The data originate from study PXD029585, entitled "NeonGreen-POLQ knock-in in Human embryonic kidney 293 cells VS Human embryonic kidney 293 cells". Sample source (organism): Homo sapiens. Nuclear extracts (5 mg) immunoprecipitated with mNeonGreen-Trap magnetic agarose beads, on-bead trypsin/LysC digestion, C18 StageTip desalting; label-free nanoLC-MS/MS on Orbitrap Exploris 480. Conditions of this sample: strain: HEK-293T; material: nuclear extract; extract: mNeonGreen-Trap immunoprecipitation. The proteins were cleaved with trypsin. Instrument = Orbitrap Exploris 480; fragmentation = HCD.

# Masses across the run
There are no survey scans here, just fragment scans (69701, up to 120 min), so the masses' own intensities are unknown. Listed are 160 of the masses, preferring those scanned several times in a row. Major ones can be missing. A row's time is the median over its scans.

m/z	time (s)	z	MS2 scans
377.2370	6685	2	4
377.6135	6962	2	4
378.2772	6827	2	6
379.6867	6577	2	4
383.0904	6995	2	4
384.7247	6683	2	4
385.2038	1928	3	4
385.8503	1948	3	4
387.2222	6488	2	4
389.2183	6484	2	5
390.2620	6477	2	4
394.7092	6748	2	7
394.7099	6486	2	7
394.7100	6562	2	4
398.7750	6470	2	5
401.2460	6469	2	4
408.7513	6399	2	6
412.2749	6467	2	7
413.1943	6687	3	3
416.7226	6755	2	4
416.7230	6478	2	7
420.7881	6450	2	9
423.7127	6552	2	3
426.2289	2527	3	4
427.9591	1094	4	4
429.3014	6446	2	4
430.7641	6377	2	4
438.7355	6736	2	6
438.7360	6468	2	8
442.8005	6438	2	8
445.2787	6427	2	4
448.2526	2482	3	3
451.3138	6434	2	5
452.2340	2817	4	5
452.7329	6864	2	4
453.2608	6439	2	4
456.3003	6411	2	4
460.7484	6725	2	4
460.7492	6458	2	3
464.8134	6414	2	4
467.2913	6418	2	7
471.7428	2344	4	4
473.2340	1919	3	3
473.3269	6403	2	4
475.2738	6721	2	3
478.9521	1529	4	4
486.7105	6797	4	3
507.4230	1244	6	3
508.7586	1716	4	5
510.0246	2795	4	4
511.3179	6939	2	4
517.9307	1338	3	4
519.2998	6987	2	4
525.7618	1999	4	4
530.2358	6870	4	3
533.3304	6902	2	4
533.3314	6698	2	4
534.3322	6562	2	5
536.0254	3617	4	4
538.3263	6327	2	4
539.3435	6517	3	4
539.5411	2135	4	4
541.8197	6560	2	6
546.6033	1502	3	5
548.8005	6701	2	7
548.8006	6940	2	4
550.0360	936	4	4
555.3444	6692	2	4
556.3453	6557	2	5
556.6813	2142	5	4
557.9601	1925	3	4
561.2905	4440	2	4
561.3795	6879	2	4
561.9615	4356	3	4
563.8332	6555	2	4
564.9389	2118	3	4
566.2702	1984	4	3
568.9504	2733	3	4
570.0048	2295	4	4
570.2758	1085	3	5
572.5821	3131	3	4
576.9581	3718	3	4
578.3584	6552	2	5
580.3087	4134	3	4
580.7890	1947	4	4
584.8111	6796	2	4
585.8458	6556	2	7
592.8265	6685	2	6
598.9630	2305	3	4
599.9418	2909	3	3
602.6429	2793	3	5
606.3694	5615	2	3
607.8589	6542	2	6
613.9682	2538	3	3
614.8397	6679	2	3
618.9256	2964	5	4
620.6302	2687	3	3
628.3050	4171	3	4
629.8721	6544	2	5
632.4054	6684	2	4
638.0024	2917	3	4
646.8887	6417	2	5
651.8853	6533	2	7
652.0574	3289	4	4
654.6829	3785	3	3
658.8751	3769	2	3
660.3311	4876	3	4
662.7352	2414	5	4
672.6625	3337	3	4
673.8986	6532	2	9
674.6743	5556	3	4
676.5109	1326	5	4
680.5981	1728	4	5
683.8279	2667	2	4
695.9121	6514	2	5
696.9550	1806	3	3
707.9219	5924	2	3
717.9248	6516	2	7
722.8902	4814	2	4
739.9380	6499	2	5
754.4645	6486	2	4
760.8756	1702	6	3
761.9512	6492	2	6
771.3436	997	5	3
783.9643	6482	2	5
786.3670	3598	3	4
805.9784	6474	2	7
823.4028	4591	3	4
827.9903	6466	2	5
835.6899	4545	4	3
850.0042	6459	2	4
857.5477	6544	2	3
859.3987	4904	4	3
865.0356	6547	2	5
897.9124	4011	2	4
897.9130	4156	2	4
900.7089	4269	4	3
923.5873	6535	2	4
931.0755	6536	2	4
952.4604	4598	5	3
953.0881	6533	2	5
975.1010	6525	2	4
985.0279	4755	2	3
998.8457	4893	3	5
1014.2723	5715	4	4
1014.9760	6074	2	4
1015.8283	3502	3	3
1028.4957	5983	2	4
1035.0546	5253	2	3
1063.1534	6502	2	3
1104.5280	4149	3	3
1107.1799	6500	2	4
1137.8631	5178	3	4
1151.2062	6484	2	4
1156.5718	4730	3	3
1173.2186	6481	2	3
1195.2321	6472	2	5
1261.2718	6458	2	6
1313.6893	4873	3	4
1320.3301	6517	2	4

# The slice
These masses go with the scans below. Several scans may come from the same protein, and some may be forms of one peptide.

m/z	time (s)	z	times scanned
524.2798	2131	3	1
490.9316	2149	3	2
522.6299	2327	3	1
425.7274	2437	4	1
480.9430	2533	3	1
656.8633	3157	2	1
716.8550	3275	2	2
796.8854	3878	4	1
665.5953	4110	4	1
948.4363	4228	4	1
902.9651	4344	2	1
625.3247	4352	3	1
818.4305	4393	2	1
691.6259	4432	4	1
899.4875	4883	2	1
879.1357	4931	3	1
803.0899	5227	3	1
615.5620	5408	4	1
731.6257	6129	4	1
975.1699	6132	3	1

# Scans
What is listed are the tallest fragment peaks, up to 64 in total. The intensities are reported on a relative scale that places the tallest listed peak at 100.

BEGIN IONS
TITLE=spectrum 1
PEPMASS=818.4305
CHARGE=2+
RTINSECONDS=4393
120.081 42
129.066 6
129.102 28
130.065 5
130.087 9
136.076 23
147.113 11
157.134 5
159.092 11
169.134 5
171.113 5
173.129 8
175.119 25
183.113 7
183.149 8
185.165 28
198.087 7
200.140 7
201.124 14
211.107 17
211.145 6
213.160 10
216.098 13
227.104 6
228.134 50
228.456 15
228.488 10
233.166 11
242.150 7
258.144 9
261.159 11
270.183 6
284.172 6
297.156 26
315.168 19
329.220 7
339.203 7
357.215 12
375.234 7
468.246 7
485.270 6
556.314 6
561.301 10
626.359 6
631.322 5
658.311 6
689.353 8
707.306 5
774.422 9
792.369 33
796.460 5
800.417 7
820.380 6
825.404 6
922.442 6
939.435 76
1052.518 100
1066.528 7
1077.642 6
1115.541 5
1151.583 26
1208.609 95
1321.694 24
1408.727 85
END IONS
Explained peaks: 120.081 [immonium F], 171.113 [internal LG], 173.129 [internal SL-CO], 175.119 [y1], 183.113 [internal SL-H2O], 185.165 [internal VL-CO], 198.087 [internal QS-H2O], 200.140 [a2], 201.124 [internal SL], 211.107 [b2-NH3], 213.160 [internal VL], 216.098 [internal QS], 228.134 [b2], 233.166 [internal LF-CO], 258.144 [internal SLG], 261.159 [internal LF], 270.183 [internal LGV], 297.156 [b3-H2O], 315.168 [b3], 357.215 [internal SLGV], 375.234 [y3], 468.246 [b5-NH3], 485.270 [b5], 561.301 [y5], 689.353 [y6], 792.369 [y7], 939.435 [y8], 1052.518 [y9], 1115.541 [b11-NH3], 1151.583 [y10], 1208.609 [y11], 1321.694 [y12], 1408.727 [y13]
Putative peptide: VQSLGVLFCQGEVTR
Match confidence: 0.99
From: FAD-dependent oxidoreductase domain-containing protein 1 (FOXRED1, Q96CU9)

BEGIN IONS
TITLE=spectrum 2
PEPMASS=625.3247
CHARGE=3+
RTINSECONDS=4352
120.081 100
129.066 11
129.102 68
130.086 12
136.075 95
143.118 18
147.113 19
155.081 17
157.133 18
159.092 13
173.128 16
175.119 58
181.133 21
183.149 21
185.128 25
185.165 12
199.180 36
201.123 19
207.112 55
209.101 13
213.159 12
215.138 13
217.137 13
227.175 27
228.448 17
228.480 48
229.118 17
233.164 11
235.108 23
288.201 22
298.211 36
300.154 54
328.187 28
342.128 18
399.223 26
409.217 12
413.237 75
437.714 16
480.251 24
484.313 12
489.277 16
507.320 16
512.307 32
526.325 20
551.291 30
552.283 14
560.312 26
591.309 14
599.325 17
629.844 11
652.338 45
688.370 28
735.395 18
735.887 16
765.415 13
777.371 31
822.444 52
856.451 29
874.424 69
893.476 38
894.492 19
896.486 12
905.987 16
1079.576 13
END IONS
Explained peaks: 136.075 [immonium Y], 175.119 [y1], 207.112 [a2], 235.108 [b2], 409.217 [y3], 480.251 [y4], 551.291 [y5], 652.338 [y6], 765.415 [y7], 777.371 [b8-H2O], 822.444 [y8], 893.476 [y9], 1079.576 [y11]
Putative peptide: AYSTTSIASVAGLTAAAYR
Match confidence: 0.99
From: NADH dehydrogenase [ubiquinone] 1 alpha subcomplex subunit 11 (NDUFA11, Q86Y39)

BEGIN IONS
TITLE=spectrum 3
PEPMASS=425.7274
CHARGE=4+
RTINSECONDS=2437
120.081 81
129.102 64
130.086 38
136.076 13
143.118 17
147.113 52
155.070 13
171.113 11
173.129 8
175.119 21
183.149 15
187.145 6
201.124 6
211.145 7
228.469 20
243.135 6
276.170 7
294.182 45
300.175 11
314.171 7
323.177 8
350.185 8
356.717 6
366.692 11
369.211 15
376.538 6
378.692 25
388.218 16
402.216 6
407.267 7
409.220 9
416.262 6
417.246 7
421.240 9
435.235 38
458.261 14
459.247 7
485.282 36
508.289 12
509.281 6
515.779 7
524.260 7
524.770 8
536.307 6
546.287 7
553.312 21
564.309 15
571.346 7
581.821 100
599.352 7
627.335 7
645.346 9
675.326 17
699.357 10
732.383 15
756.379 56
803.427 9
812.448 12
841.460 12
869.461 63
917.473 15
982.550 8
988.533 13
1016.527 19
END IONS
Explained peaks: 136.076 [immonium Y], 175.119 [y1], 187.145 [a2], 323.177 [y5^2+], 366.692 [y6^2+], 409.220 [y3], 485.282 [b4], 508.289 [y4], 524.260 [y9^2+], 645.346 [y5], 732.383 [y6]
Putative peptide: TLRNPADSISHVAYR
Match confidence: 0.90
From: Transformation/transcription domain-associated protein (TRRAP, Q9Y4A5)
Likely also present: IGHRYIEIFK, charge 3, m/z 425.91; its peaks: 147.113 [y1], 171.113 [b2], 294.182 [y2], 407.267 [y3], 536.307 [y4], 627.335 [b5], 869.461 [b7], 982.550 [b8]

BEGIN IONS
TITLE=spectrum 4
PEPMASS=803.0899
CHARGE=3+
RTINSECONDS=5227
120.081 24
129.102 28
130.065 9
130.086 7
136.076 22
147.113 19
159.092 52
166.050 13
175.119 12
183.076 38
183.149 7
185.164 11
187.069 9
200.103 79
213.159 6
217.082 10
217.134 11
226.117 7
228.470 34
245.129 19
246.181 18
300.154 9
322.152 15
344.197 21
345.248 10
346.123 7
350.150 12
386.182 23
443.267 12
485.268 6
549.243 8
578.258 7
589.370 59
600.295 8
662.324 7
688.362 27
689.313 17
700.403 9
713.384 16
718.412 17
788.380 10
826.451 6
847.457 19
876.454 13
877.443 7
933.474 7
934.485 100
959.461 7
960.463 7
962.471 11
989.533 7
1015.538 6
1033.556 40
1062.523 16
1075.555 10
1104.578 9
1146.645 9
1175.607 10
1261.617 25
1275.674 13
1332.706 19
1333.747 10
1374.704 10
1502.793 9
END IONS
Explained peaks: 120.081 [immonium F], 129.102 [y1-H2O], 130.086 [y1-NH3], 136.076 [immonium Y], 147.113 [y1], 159.092 [immonium W], 183.076 [b2-NH3], 185.164 [internal LV-CO], 187.069 [internal GE], 200.103 [b2], 213.159 [internal LV], 217.082 [internal SE], 217.134 [internal PF-CO], 245.129 [internal PF], 246.181 [y2], 300.154 [internal IGE], 322.152 [internal WY-CO], 344.197 [internal PFV], 345.248 [y3], 346.123 [internal SEE], 350.150 [internal WY], 386.182 [b3], 443.267 [internal PFVV], 549.243 [b4], 578.258 [internal WYLD], 589.370 [y5], 662.324 [b5], 700.403 [y6-H2O], 718.412 [y6], 847.457 [y7], 934.485 [y8], 962.471 [b8], 1015.538 [y9-H2O], 1033.556 [y9], 1075.555 [b9], 1104.578 [y19^2+], 1146.645 [y10], 1261.617 [b11], 1275.674 [y11], 1332.706 [y12], 1374.704 [b12], 1502.793 [y14]
Putative peptide: AQWYLDKGIGELVSEEPFVVK
Match confidence: 0.99
From: Exonuclease 3'-5' domain-containing protein 2 (EXD2, Q9NVH0)

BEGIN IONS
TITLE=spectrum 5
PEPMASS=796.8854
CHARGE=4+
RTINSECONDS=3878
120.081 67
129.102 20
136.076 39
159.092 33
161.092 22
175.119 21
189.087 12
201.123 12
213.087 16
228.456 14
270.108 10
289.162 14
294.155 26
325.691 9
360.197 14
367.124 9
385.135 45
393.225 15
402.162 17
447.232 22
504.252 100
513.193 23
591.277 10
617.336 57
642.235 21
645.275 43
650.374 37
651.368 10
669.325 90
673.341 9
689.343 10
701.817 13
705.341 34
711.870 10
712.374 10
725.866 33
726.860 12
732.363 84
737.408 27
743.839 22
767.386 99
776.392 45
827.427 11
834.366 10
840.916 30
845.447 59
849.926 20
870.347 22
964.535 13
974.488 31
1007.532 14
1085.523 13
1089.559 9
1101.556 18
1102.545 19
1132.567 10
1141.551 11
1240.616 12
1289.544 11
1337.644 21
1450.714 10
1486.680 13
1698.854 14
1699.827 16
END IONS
Explained peaks: 120.081 [immonium F], 129.102 [a2], 175.119 [y1], 201.123 [internal VT], 213.087 [internal PD], 270.108 [internal PDG], 289.162 [y3], 294.155 [b3], 360.197 [y4], 385.135 [internal PDGD], 393.225 [b4], 447.232 [y5], 504.252 [y6], 513.193 [internal PDGDQ], 617.336 [y7], 642.235 [internal PDGDQE], 669.325 [b13^2+], 725.866 [b14^2+], 732.363 [y8], 743.839 [y15^2+], 767.386 [b15-H2O^2+], 776.392 [b15^2+], 840.916 [b16-H2O^2+], 845.447 [y9], 849.926 [b16^2+], 974.488 [y10], 1007.532 [b9], 1085.523 [y11-NH3], 1102.545 [y11], 1337.644 [b13], 1450.714 [b14], 1486.680 [y15], 1698.854 [b16]
Putative peptide: VGHVTERLDGGTDITFPDGDQELDLGSAGGR
Match confidence: 0.99
From: Probable RNA-binding protein 23 (RBM23, Q86U06)

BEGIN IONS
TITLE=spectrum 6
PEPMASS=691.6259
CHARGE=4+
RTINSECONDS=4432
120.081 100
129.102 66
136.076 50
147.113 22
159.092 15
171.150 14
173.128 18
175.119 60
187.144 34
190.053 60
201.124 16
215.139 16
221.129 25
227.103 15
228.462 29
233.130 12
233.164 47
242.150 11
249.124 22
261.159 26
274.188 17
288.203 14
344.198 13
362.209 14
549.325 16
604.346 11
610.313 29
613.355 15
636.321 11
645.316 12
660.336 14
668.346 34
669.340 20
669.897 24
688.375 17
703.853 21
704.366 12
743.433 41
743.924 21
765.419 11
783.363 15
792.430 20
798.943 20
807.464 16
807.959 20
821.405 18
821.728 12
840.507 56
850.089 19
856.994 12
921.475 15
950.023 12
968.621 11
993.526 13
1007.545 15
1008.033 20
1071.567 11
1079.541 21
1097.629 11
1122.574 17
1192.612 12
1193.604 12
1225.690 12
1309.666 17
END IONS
Explained peaks: 120.081 [immonium F], 129.102 [y1-H2O], 147.113 [y1], 233.164 [a2], 261.159 [b2], 344.198 [b3-H2O], 362.209 [b3], 549.325 [y9^2+], 604.346 [b5-H2O], 613.355 [y10^2+], 669.897 [y11^2+], 743.433 [y12^2+], 798.943 [y13-NH3^2+], 807.464 [y13^2+], 807.959 [y13^2+ iso1], 840.507 [y7], 856.994 [y14^2+], 950.023 [y16^2+], 1007.545 [y17^2+], 1071.567 [y18^2+], 1097.629 [y9], 1225.690 [y10]
Putative peptide: FLTFLQDGEVQFLQEKPAQQLRK
Match confidence: 0.99
From: Transformation/transcription domain-associated protein (TRRAP, Q9Y4A5)

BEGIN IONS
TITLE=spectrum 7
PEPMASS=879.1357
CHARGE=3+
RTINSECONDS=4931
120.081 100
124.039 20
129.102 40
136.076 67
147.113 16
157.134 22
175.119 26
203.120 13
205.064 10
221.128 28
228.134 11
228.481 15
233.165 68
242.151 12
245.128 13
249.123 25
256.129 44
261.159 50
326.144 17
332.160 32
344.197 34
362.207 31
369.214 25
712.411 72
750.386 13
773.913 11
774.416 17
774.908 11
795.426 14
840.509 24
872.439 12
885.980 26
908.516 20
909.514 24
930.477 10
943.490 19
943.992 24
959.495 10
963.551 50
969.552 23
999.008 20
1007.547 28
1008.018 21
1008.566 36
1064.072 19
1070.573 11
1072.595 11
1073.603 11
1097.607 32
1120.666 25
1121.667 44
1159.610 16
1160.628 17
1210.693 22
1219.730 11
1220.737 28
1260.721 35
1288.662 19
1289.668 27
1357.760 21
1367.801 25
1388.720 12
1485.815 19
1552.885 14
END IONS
Against scan 6, the neutral mass is about 128.09 Da lighter. Shared peaks include that scan's b2 and b3. Shifted by that mass, divided by the ion's charge: scan 6's y7 to 712.411 (y6 here), y9 to 969.552 (y8 here), y10 to 1097.607 (y9 here), y16^2+ to 885.980 (y15^2+ here), y17^2+ to 943.490 (y16^2+ here).
Explained peaks: 120.081 [immonium F], 175.119 [y1], 233.165 [a2], 261.159 [b2], 344.197 [b3-H2O], 362.207 [b3], 712.411 [y6], 840.509 [y7], 885.980 [y15^2+], 943.490 [y16^2+], 943.992 [y16^2+ iso1], 969.552 [y8], 999.008 [y17-NH3^2+], 1064.072 [y18^2+], 1097.607 [y9], 1210.693 [y10], 1357.760 [y11], 1485.815 [y12]
Putative peptide: FLTFLQDGEVQFLQEKPAQQLR
Match confidence: 0.99
From: Transformation/transcription domain-associated protein (TRRAP, Q9Y4A5)
Likely also present: GM[Oxidation]GGAFVLVLYDEIKK, charge 2, m/z 878.47; its peaks: 147.113 [y1], 205.064 [b2], 795.426 [y6], 908.516 [y7], 1120.666 [y9], 1219.730 [y10]

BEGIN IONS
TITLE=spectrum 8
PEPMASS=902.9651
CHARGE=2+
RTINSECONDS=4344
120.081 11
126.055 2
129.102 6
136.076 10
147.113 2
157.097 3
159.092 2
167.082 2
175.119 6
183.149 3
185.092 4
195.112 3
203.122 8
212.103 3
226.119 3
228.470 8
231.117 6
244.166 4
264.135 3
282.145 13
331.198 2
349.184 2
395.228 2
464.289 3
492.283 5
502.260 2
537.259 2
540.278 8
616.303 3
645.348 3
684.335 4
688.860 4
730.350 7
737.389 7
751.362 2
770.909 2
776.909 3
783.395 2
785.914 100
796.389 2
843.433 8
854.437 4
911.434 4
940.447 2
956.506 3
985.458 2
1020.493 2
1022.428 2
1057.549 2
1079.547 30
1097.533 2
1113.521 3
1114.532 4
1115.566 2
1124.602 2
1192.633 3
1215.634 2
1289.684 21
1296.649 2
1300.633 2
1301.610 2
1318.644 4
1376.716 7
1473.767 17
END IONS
Explained peaks: 120.081 [immonium F], 157.097 [internal SP-CO], 167.082 [internal SP-H2O], 175.119 [y1], 185.092 [internal SP], 195.112 [internal PP], 226.119 [internal PQ], 264.135 [internal SPP-H2O], 282.145 [internal SPP], 349.184 [y3], 395.228 [internal PSPL], 492.283 [internal PPSPL], 537.259 [y5], 540.278 [y10^2+], 645.348 [y12^2+], 684.335 [y6], 688.860 [y13^2+], 737.389 [y14^2+], 776.909 [y15-H2O^2+], 783.395 [y7], 785.914 [y15^2+], 854.437 [y8], 1079.547 [y10], 1192.633 [y11], 1289.684 [y12], 1376.716 [y13], 1473.767 [y14]
Putative peptide: FSPPSPLPQAVFSTSSR
Match confidence: 0.99
From: Transcriptional enhancer factor TEF-5 (TEAD3, Q99594)

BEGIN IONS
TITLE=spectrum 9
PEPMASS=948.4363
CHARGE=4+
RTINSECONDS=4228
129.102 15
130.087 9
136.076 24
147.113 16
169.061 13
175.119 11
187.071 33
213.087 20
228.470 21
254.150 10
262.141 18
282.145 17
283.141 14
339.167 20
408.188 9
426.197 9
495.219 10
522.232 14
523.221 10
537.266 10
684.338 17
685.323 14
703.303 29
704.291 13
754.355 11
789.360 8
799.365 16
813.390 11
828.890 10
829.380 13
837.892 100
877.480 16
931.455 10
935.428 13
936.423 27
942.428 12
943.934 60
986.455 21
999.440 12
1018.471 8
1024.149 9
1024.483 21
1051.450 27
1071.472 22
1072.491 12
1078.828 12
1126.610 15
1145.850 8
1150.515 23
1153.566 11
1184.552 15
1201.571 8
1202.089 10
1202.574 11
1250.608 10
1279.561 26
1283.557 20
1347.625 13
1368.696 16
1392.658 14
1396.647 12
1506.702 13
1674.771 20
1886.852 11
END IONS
Explained peaks: 129.102 [y1-H2O], 130.087 [y1-NH3], 136.076 [immonium Y], 147.113 [y1], 169.061 [b2-H2O], 187.071 [b2], 213.087 [internal PD], 262.141 [y2], 282.145 [b3-H2O], 283.141 [internal PAN], 339.167 [b4-H2O], 426.197 [b5-H2O], 495.219 [internal PDPAN], 537.266 [y4], 684.338 [y5], 703.303 [b7-H2O], 704.291 [b7-NH3], 789.360 [y13^2+], 799.365 [y6], 828.890 [y14-H2O^2+], 829.380 [y14-NH3^2+], 837.892 [y14^2+], 935.428 [y16-NH3^2+], 936.423 [y7], 943.934 [y16^2+], 986.455 [y26^3+], 999.440 [y17-H2O^2+], 1024.149 [y27^3+], 1024.483 [y27^3+ iso1], 1051.450 [y8], 1150.515 [y9], 1279.561 [y10], 1392.658 [y11], 1506.702 [y12], 1674.771 [y14], 1886.852 [y16]
Putative peptide: EGLGSNYLGGRSPTEQEEPDPANLEVDHDFFQDK
Match confidence: 0.99
From: FAD-dependent oxidoreductase domain-containing protein 1 (FOXRED1, Q96CU9)

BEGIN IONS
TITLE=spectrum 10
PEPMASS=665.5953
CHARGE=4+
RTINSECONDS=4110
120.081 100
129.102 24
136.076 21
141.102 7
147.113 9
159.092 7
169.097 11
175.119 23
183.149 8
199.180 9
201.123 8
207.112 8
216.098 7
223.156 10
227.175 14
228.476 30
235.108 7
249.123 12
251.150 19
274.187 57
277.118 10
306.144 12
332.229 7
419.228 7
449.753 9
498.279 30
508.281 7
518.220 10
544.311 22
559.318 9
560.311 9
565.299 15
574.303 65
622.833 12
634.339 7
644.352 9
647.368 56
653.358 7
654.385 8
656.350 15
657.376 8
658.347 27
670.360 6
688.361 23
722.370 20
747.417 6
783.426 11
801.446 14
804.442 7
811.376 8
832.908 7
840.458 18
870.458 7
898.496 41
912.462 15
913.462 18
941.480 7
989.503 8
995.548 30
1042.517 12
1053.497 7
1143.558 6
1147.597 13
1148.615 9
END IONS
Explained peaks: 120.081 [immonium F], 141.102 [internal PA-CO], 169.097 [internal PA], 175.119 [y1], 207.112 [internal FS-CO], 216.098 [internal TN], 223.156 [a2], 235.108 [internal FS], 251.150 [b2], 274.187 [y2], 306.144 [internal AFS], 449.753 [y8^2+], 498.279 [y9^2+], 508.281 [b9-H2O^2+], 518.220 [internal PAFSD], 559.318 [y5], 565.299 [b10-H2O^2+], 574.303 [b10^2+], 622.833 [b11^2+], 634.339 [b5], 658.347 [b12^2+], 688.361 [y6], 783.426 [y7-H2O], 801.446 [y7], 804.442 [b7], 832.908 [b15^2+], 898.496 [y8], 995.548 [y9], 1042.517 [b19-NH3^2+], 1147.597 [b10]
Putative peptide: HLFVHIGQTNPAFSDPPLEAVDVR
Match confidence: 0.99
From: Transcriptional enhancer factor TEF-5 (TEAD3, Q99594)

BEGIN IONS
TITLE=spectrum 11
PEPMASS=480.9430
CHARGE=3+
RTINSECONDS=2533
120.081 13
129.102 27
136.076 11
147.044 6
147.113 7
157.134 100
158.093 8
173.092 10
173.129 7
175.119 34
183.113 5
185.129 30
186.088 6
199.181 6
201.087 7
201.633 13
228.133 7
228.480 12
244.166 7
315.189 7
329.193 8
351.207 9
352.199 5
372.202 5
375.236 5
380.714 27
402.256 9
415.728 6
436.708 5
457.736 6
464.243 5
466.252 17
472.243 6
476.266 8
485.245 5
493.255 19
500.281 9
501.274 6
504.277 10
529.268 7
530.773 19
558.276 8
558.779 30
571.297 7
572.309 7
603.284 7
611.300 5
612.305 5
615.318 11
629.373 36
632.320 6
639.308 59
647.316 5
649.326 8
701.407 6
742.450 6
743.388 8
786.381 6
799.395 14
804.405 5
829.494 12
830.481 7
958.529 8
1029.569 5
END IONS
Explained peaks: 129.102 [y1-H2O], 147.113 [y1], 157.134 [a2], 185.129 [b2], 315.189 [y5^2+], 572.309 [y10^2+], 629.373 [y5], 742.450 [y6], 829.494 [y7], 958.529 [y8], 1029.569 [y9]
Putative peptide: ALLNAESLPTQRK
Match confidence: 0.99
From: Exonuclease 3'-5' domain-containing protein 2 (EXD2, Q9NVH0)

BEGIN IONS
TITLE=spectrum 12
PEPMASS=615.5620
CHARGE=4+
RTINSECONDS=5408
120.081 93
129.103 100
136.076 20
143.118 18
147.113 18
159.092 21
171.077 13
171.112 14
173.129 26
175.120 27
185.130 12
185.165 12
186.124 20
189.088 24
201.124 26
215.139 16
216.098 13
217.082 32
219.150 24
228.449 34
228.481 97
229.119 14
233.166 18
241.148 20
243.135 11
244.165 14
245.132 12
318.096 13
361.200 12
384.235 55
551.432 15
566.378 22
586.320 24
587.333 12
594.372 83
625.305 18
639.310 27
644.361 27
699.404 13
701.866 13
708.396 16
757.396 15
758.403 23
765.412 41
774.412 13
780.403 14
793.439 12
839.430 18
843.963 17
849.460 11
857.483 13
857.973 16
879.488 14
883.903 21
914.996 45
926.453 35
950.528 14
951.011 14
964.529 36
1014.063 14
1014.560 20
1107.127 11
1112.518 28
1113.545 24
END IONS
Explained peaks: 120.081 [immonium F], 159.092 [immonium W], 175.120 [y1], 241.148 [b4^2+], 318.096 [internal SDD], 361.200 [y2], 384.235 [b3], 566.378 [a5], 594.372 [b5], 625.305 [y9^2+], 639.310 [y4], 839.430 [y6], 883.903 [y14^2+], 926.453 [y7]
Putative peptide: NRLPIVSDDLSHWSSIFMWR
Match confidence: 0.99
From: Transformation/transcription domain-associated protein (TRRAP, Q9Y4A5)

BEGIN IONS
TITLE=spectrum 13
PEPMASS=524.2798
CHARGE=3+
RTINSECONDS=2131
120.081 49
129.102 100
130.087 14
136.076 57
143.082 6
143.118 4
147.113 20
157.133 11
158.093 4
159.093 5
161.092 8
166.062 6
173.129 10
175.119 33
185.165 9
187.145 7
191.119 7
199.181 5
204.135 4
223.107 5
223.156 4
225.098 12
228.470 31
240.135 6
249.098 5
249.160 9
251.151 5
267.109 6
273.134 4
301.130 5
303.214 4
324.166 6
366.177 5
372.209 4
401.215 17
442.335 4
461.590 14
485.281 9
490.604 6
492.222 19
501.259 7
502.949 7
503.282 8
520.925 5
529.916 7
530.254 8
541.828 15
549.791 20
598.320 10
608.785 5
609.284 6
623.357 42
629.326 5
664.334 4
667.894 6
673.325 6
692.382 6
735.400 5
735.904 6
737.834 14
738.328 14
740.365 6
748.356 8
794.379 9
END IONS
Explained peaks: 136.076 [immonium Y], 158.093 [y1-NH3], 175.119 [y1], 401.215 [y3], 608.785 [y10^2+], 609.284 [y10^2+ iso1], 629.326 [y5]
Putative peptide: KILYEGTHLDPER
Match confidence: 0.90
From: Cytochrome c oxidase assembly protein COX20, mitochondrial (COX20, Q5RI15)

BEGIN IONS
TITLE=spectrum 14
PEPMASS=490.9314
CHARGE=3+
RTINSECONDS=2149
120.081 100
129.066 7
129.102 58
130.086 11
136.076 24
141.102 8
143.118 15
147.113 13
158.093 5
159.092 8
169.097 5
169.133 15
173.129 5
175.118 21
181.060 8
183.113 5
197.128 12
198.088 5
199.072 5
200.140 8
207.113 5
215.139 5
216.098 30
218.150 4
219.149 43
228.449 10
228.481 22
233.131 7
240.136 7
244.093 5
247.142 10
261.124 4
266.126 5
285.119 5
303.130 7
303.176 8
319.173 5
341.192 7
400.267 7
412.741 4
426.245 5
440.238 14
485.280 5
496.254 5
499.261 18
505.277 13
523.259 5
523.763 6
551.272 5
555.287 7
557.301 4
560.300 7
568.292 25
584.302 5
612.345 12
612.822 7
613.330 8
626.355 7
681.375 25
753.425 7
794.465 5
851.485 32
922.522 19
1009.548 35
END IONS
Explained peaks: 120.081 [immonium F], 129.066 [internal AG], 158.093 [y1-NH3], 175.118 [y1], 198.088 [internal SQ-H2O], 216.098 [internal SQ], 219.149 [a2], 247.142 [b2], 266.126 [internal QH], 285.119 [internal SQS-H2O], 303.130 [internal SQS], 303.176 [y2], 341.192 [y5^2+], 426.245 [y7^2+], 440.238 [y3], 505.277 [y9^2+], 551.272 [y4-NH3], 560.300 [y10-H2O^2+], 568.292 [y4], 612.822 [y11^2+], 681.375 [y5], 794.465 [y6], 851.485 [y7], 922.522 [y8], 1009.548 [y9]
Putative peptide: VFSQSAGLIQHQR
Match confidence: 0.99
From: Zinc finger and SCAN domain-containing protein 9 (ZSCAN9, O15535)

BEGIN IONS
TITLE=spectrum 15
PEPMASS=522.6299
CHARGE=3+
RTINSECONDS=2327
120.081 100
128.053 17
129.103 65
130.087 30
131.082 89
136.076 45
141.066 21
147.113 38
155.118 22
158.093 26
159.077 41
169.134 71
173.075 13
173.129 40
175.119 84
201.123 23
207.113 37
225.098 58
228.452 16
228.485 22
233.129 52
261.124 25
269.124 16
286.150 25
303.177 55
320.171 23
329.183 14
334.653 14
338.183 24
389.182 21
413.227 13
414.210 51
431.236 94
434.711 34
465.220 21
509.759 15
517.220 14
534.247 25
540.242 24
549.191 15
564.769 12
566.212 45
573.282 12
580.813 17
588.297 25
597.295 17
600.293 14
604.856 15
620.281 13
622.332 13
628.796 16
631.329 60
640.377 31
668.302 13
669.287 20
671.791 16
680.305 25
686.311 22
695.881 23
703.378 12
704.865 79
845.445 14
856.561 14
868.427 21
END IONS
Explained peaks: 129.103 [y1-H2O], 130.087 [y1-NH3], 131.082 [a2], 141.066 [b2-H2O], 147.113 [y1], 159.077 [b2], 269.124 [b3-H2O], 588.297 [b11-H2O^2+], 597.295 [b11^2+], 604.856 [y10^2+], 640.377 [y11^2+], 856.561 [y7]
Putative peptide: GTQASHQVLRDILK
Match confidence: 0.90
From: Transformation/transcription domain-associated protein (TRRAP, Q9Y4A5)

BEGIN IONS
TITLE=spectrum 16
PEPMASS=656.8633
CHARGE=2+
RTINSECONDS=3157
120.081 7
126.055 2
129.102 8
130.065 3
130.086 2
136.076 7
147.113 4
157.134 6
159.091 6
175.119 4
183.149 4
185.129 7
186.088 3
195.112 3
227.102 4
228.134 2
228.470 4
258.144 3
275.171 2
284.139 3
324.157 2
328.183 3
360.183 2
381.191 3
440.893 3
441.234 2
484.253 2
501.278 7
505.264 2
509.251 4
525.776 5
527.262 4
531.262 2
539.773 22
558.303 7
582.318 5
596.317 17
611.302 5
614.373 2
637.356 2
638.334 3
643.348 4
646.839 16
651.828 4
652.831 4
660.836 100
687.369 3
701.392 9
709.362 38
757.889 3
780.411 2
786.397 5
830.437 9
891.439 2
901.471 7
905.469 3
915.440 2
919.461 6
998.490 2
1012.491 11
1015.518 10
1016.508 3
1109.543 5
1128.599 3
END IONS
Compared with scan 11, the neutral mass is about 128.10 Da lighter. The peaks in common include that scan's b2. Moved by the same mass: that scan's y5 to 501.278 (y4 here), y7 to 701.392 (y6 here), y8 to 830.437 (y7 here), y9 to 901.471 (y8 here).
Explained peaks: 157.134 [a2], 175.119 [y1], 185.129 [b2], 484.253 [y4-NH3], 501.278 [y4], 701.392 [y6], 830.437 [y7], 901.471 [y8], 998.490 [y9-NH3], 1015.518 [y9], 1128.599 [y10]
Putative peptide: ALLNAESLPTQR
Match confidence: 0.99
From: Exonuclease 3'-5' domain-containing protein 2 (EXD2, Q9NVH0)
Likely also present: VPDRGGRPNEIEPPPPEMPPWQK, charge 4, m/z 656.58; its peaks: 147.113 [y1], 275.171 [y2], 558.303 [y4], 786.397 [y6], 915.440 [y7], 1012.491 [y8], 1109.543 [y9]

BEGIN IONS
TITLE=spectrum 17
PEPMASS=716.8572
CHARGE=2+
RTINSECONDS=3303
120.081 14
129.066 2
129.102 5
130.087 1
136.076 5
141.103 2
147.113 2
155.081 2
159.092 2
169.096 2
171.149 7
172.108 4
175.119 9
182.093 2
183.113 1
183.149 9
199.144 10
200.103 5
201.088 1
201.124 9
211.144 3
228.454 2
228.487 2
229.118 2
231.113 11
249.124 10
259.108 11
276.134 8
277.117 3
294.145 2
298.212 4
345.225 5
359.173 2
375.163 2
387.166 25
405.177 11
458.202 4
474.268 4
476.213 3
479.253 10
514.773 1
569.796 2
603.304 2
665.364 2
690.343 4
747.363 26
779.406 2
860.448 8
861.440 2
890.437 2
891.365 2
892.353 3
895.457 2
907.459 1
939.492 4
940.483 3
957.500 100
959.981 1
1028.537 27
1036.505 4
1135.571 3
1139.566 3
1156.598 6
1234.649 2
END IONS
Explained peaks: 120.081 [immonium F], 141.103 [internal AP-CO], 169.096 [internal AP], 172.108 [internal QA-CO], 175.119 [y1], 183.149 [internal PI-CO], 200.103 [internal QA], 211.144 [internal PI], 249.124 [a2], 259.108 [b2-H2O], 276.134 [internal FQ], 277.117 [b2], 345.225 [y3], 387.166 [b3-H2O], 405.177 [b3], 458.202 [b4-H2O], 474.268 [y4], 476.213 [b4], 479.253 [y9^2+], 514.773 [y10^2+], 569.796 [y11-H2O^2+], 603.304 [y5], 690.343 [y6], 747.363 [y7], 860.448 [y8], 939.492 [y9-H2O], 957.500 [y9], 1028.537 [y10], 1139.566 [y11-NH3], 1156.598 [y11]
Putative peptide: EFQAPIGSEEGLR
Match confidence: 0.99
From: Exonuclease 3'-5' domain-containing protein 2 (EXD2, Q9NVH0)

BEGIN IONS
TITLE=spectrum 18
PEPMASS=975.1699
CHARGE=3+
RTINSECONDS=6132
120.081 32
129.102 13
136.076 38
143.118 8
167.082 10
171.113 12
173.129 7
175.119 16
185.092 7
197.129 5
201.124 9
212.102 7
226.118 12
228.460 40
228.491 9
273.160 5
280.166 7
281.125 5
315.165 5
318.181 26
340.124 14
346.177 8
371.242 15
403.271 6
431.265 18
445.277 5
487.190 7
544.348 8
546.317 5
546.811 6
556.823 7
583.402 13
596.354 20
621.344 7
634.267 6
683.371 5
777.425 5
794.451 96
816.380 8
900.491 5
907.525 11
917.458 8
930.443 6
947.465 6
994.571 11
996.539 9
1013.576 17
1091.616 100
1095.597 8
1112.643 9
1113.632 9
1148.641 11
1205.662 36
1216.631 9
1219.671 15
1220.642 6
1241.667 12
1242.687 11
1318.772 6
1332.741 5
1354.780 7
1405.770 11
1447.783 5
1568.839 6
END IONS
Explained peaks: 120.081 [immonium F], 175.119 [y1], 340.124 [b3], 487.190 [b4], 546.317 [y9^2+], 583.402 [y5], 634.267 [b5], 816.380 [b7-H2O], 947.465 [b8], 1091.616 [y9], 1148.641 [y10], 1219.671 [y11], 1332.741 [y12], 1447.783 [y13]
Putative peptide: DSHFFSIITDDVVDIAGEEHLPVLVR
Match confidence: 0.90
From: 52 kDa repressor of the inhibitor of the protein kinase (THAP12, O43422)
Likely also present: AVFLLQNNLVELYSLNPSLPTPQPVR, charge 3, m/z 974.88; its peaks: 171.113 [b2], 318.181 [b3], 371.242 [y3], 431.265 [b4], 544.348 [b5], 596.354 [y5], 794.451 [y7], 900.491 [b8], 994.571 [y9], 1013.576 [b9], 1112.643 [b10], 1205.662 [y11], 1405.770 [y13], 1568.839 [y14]

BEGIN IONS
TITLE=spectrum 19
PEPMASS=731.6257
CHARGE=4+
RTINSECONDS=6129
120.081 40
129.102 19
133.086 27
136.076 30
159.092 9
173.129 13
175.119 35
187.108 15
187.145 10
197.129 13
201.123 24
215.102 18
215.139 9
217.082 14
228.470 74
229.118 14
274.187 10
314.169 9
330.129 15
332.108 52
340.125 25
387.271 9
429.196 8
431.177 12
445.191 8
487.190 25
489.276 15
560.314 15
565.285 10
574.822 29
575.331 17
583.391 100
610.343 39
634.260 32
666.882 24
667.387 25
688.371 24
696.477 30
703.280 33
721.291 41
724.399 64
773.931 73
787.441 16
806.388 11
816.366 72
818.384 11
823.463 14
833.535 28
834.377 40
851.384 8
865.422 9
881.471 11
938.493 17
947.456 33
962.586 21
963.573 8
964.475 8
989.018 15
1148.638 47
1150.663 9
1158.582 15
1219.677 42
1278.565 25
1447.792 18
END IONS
The same neutral mass as scan 18, in a different charge state and at about the same time. Shared peaks include scan 18's b4, b5, b8, y1, y5, y10, y11 and y13.
Explained peaks: 120.081 [immonium F], 173.129 [internal SI-CO], 175.119 [y1], 187.108 [internal DV-CO], 187.145 [internal IT-CO], 197.129 [internal PV], 201.123 [internal SI], 215.102 [internal DV], 215.139 [internal IT], 217.082 [internal TD], 229.118 [internal DI], 274.187 [y2], 314.169 [internal DVV], 330.129 [internal DDV], 332.108 [internal TDD], 340.125 [b3], 387.271 [y3], 429.196 [internal DDVV], 431.177 [internal TDDV], 445.191 [internal ITDD], 487.190 [b4], 574.822 [y10^2+], 583.391 [y5], 610.343 [y11^2+], 634.260 [b5], 666.882 [y12^2+], 667.387 [y12^2+ iso1], 696.477 [y6], 703.280 [b6-H2O], 721.291 [b6], 724.399 [y13^2+], 773.931 [y14^2+], 816.366 [b7-H2O], 823.463 [y15^2+], 833.535 [y7], 834.377 [b7], 938.493 [y17^2+], 947.456 [b8], 962.586 [y8], 989.018 [y18^2+], 1148.638 [y10], 1219.677 [y11], 1278.565 [b11], 1447.792 [y13]
Putative peptide: DSHFFSIITDDVVDIAGEEHLPVLVR
Match confidence: 0.99
From: 52 kDa repressor of the inhibitor of the protein kinase (THAP12, O43422)

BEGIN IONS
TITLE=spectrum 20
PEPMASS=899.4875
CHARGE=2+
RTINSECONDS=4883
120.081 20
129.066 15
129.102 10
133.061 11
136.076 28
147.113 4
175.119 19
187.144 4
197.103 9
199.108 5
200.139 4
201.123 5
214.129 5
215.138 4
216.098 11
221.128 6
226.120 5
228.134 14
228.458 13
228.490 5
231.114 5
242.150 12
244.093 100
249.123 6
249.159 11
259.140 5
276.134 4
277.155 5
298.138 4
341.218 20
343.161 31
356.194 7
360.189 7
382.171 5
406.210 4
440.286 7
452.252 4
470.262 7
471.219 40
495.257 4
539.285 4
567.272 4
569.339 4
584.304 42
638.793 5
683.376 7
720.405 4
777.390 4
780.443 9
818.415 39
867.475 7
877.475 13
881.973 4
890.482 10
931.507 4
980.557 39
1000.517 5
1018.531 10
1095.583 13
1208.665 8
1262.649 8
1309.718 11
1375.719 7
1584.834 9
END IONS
Explained peaks: 120.081 [immonium F], 175.119 [y1], 197.103 [b2-NH3], 214.129 [b2], 259.140 [y2-NH3], 406.210 [y3-NH3], 539.285 [y9-H2O^2+], 683.376 [y5], 780.443 [y6], 818.415 [b7], 867.475 [y7], 890.482 [p-H2O^2+], 931.507 [b8], 980.557 [y8], 1000.517 [b9-H2O], 1018.531 [b9], 1095.583 [y9], 1208.665 [y10], 1262.649 [b11], 1309.718 [y11], 1375.719 [b12], 1584.834 [y13]
Putative peptide: GRFQTIDLSPFLFTR
Match confidence: 0.99
From: FAD-dependent oxidoreductase domain-containing protein 1 (FOXRED1, Q96CU9)

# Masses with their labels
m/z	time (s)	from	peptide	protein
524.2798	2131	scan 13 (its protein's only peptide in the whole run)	KILYEGTHLDPER	COX20 (rests on one peptide)
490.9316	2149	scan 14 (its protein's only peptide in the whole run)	VFSQSAGLIQHQR	ZSCAN9 (rests on one peptide)
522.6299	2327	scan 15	GTQASHQVLRDILK	TRRAP
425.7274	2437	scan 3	TLRNPADSISHVAYR	TRRAP
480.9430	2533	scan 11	ALLNAESLPTQRK	EXD2
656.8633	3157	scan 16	ALLNAESLPTQR	EXD2
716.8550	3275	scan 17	EFQAPIGSEEGLR	EXD2
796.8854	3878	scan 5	VGHVTERLDGGTDITFPDGDQELDLGSAGGR	RBM23
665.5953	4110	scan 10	HLFVHIGQTNPAFSDPPLEAVDVR	TEAD3
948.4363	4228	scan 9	EGLGSNYLGGRSPTEQEEPDPANLEVDHDFFQDK	FOXRED1
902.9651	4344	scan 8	FSPPSPLPQAVFSTSSR	TEAD3
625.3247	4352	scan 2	AYSTTSIASVAGLTAAAYR	NDUFA11
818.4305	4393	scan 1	VQSLGVLFCQGEVTR	FOXRED1
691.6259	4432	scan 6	FLTFLQDGEVQFLQEKPAQQLRK	TRRAP
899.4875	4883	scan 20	GRFQTIDLSPFLFTR	FOXRED1
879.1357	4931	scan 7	FLTFLQDGEVQFLQEKPAQQLR	TRRAP
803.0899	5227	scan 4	AQWYLDKGIGELVSEEPFVVK	EXD2
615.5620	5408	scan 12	NRLPIVSDDLSHWSSIFMWR	TRRAP
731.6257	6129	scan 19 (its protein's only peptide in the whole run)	DSHFFSIITDDVVDIAGEEHLPVLVR	THAP12 (rests on one peptide)
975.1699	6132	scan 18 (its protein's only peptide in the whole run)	DSHFFSIITDDVVDIAGEEHLPVLVR	THAP12 (rests on one peptide)

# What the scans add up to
- Scans 1, 9 and 20: 3 peptides of FAD-dependent oxidoreductase domain-containing protein 1 (FOXRED1, Q96CU9). These scans cover residues 231-245, 353-386 and 459-473 of its 486 residues.
- Scans 3, 6, 7, 12 and 15: 5 peptides of Transformation/transcription domain-associated protein (TRRAP, Q9Y4A5). These scans cover residues 69-91, 879-893, 2976-2995 and 3626-3639 of its 3859 residues.
- Scans 4, 11, 16 and 17: 4 peptides of Exonuclease 3'-5' domain-containing protein 2 (EXD2, Q9NVH0). These scans cover residues 376-396, 480-492 and 508-520 of its 621 residues.
- Scans 8 and 10: 2 peptides of Transcriptional enhancer factor TEF-5 (TEAD3, Q99594). These scans cover residues 144-160 and 246-269 of its 435 residues.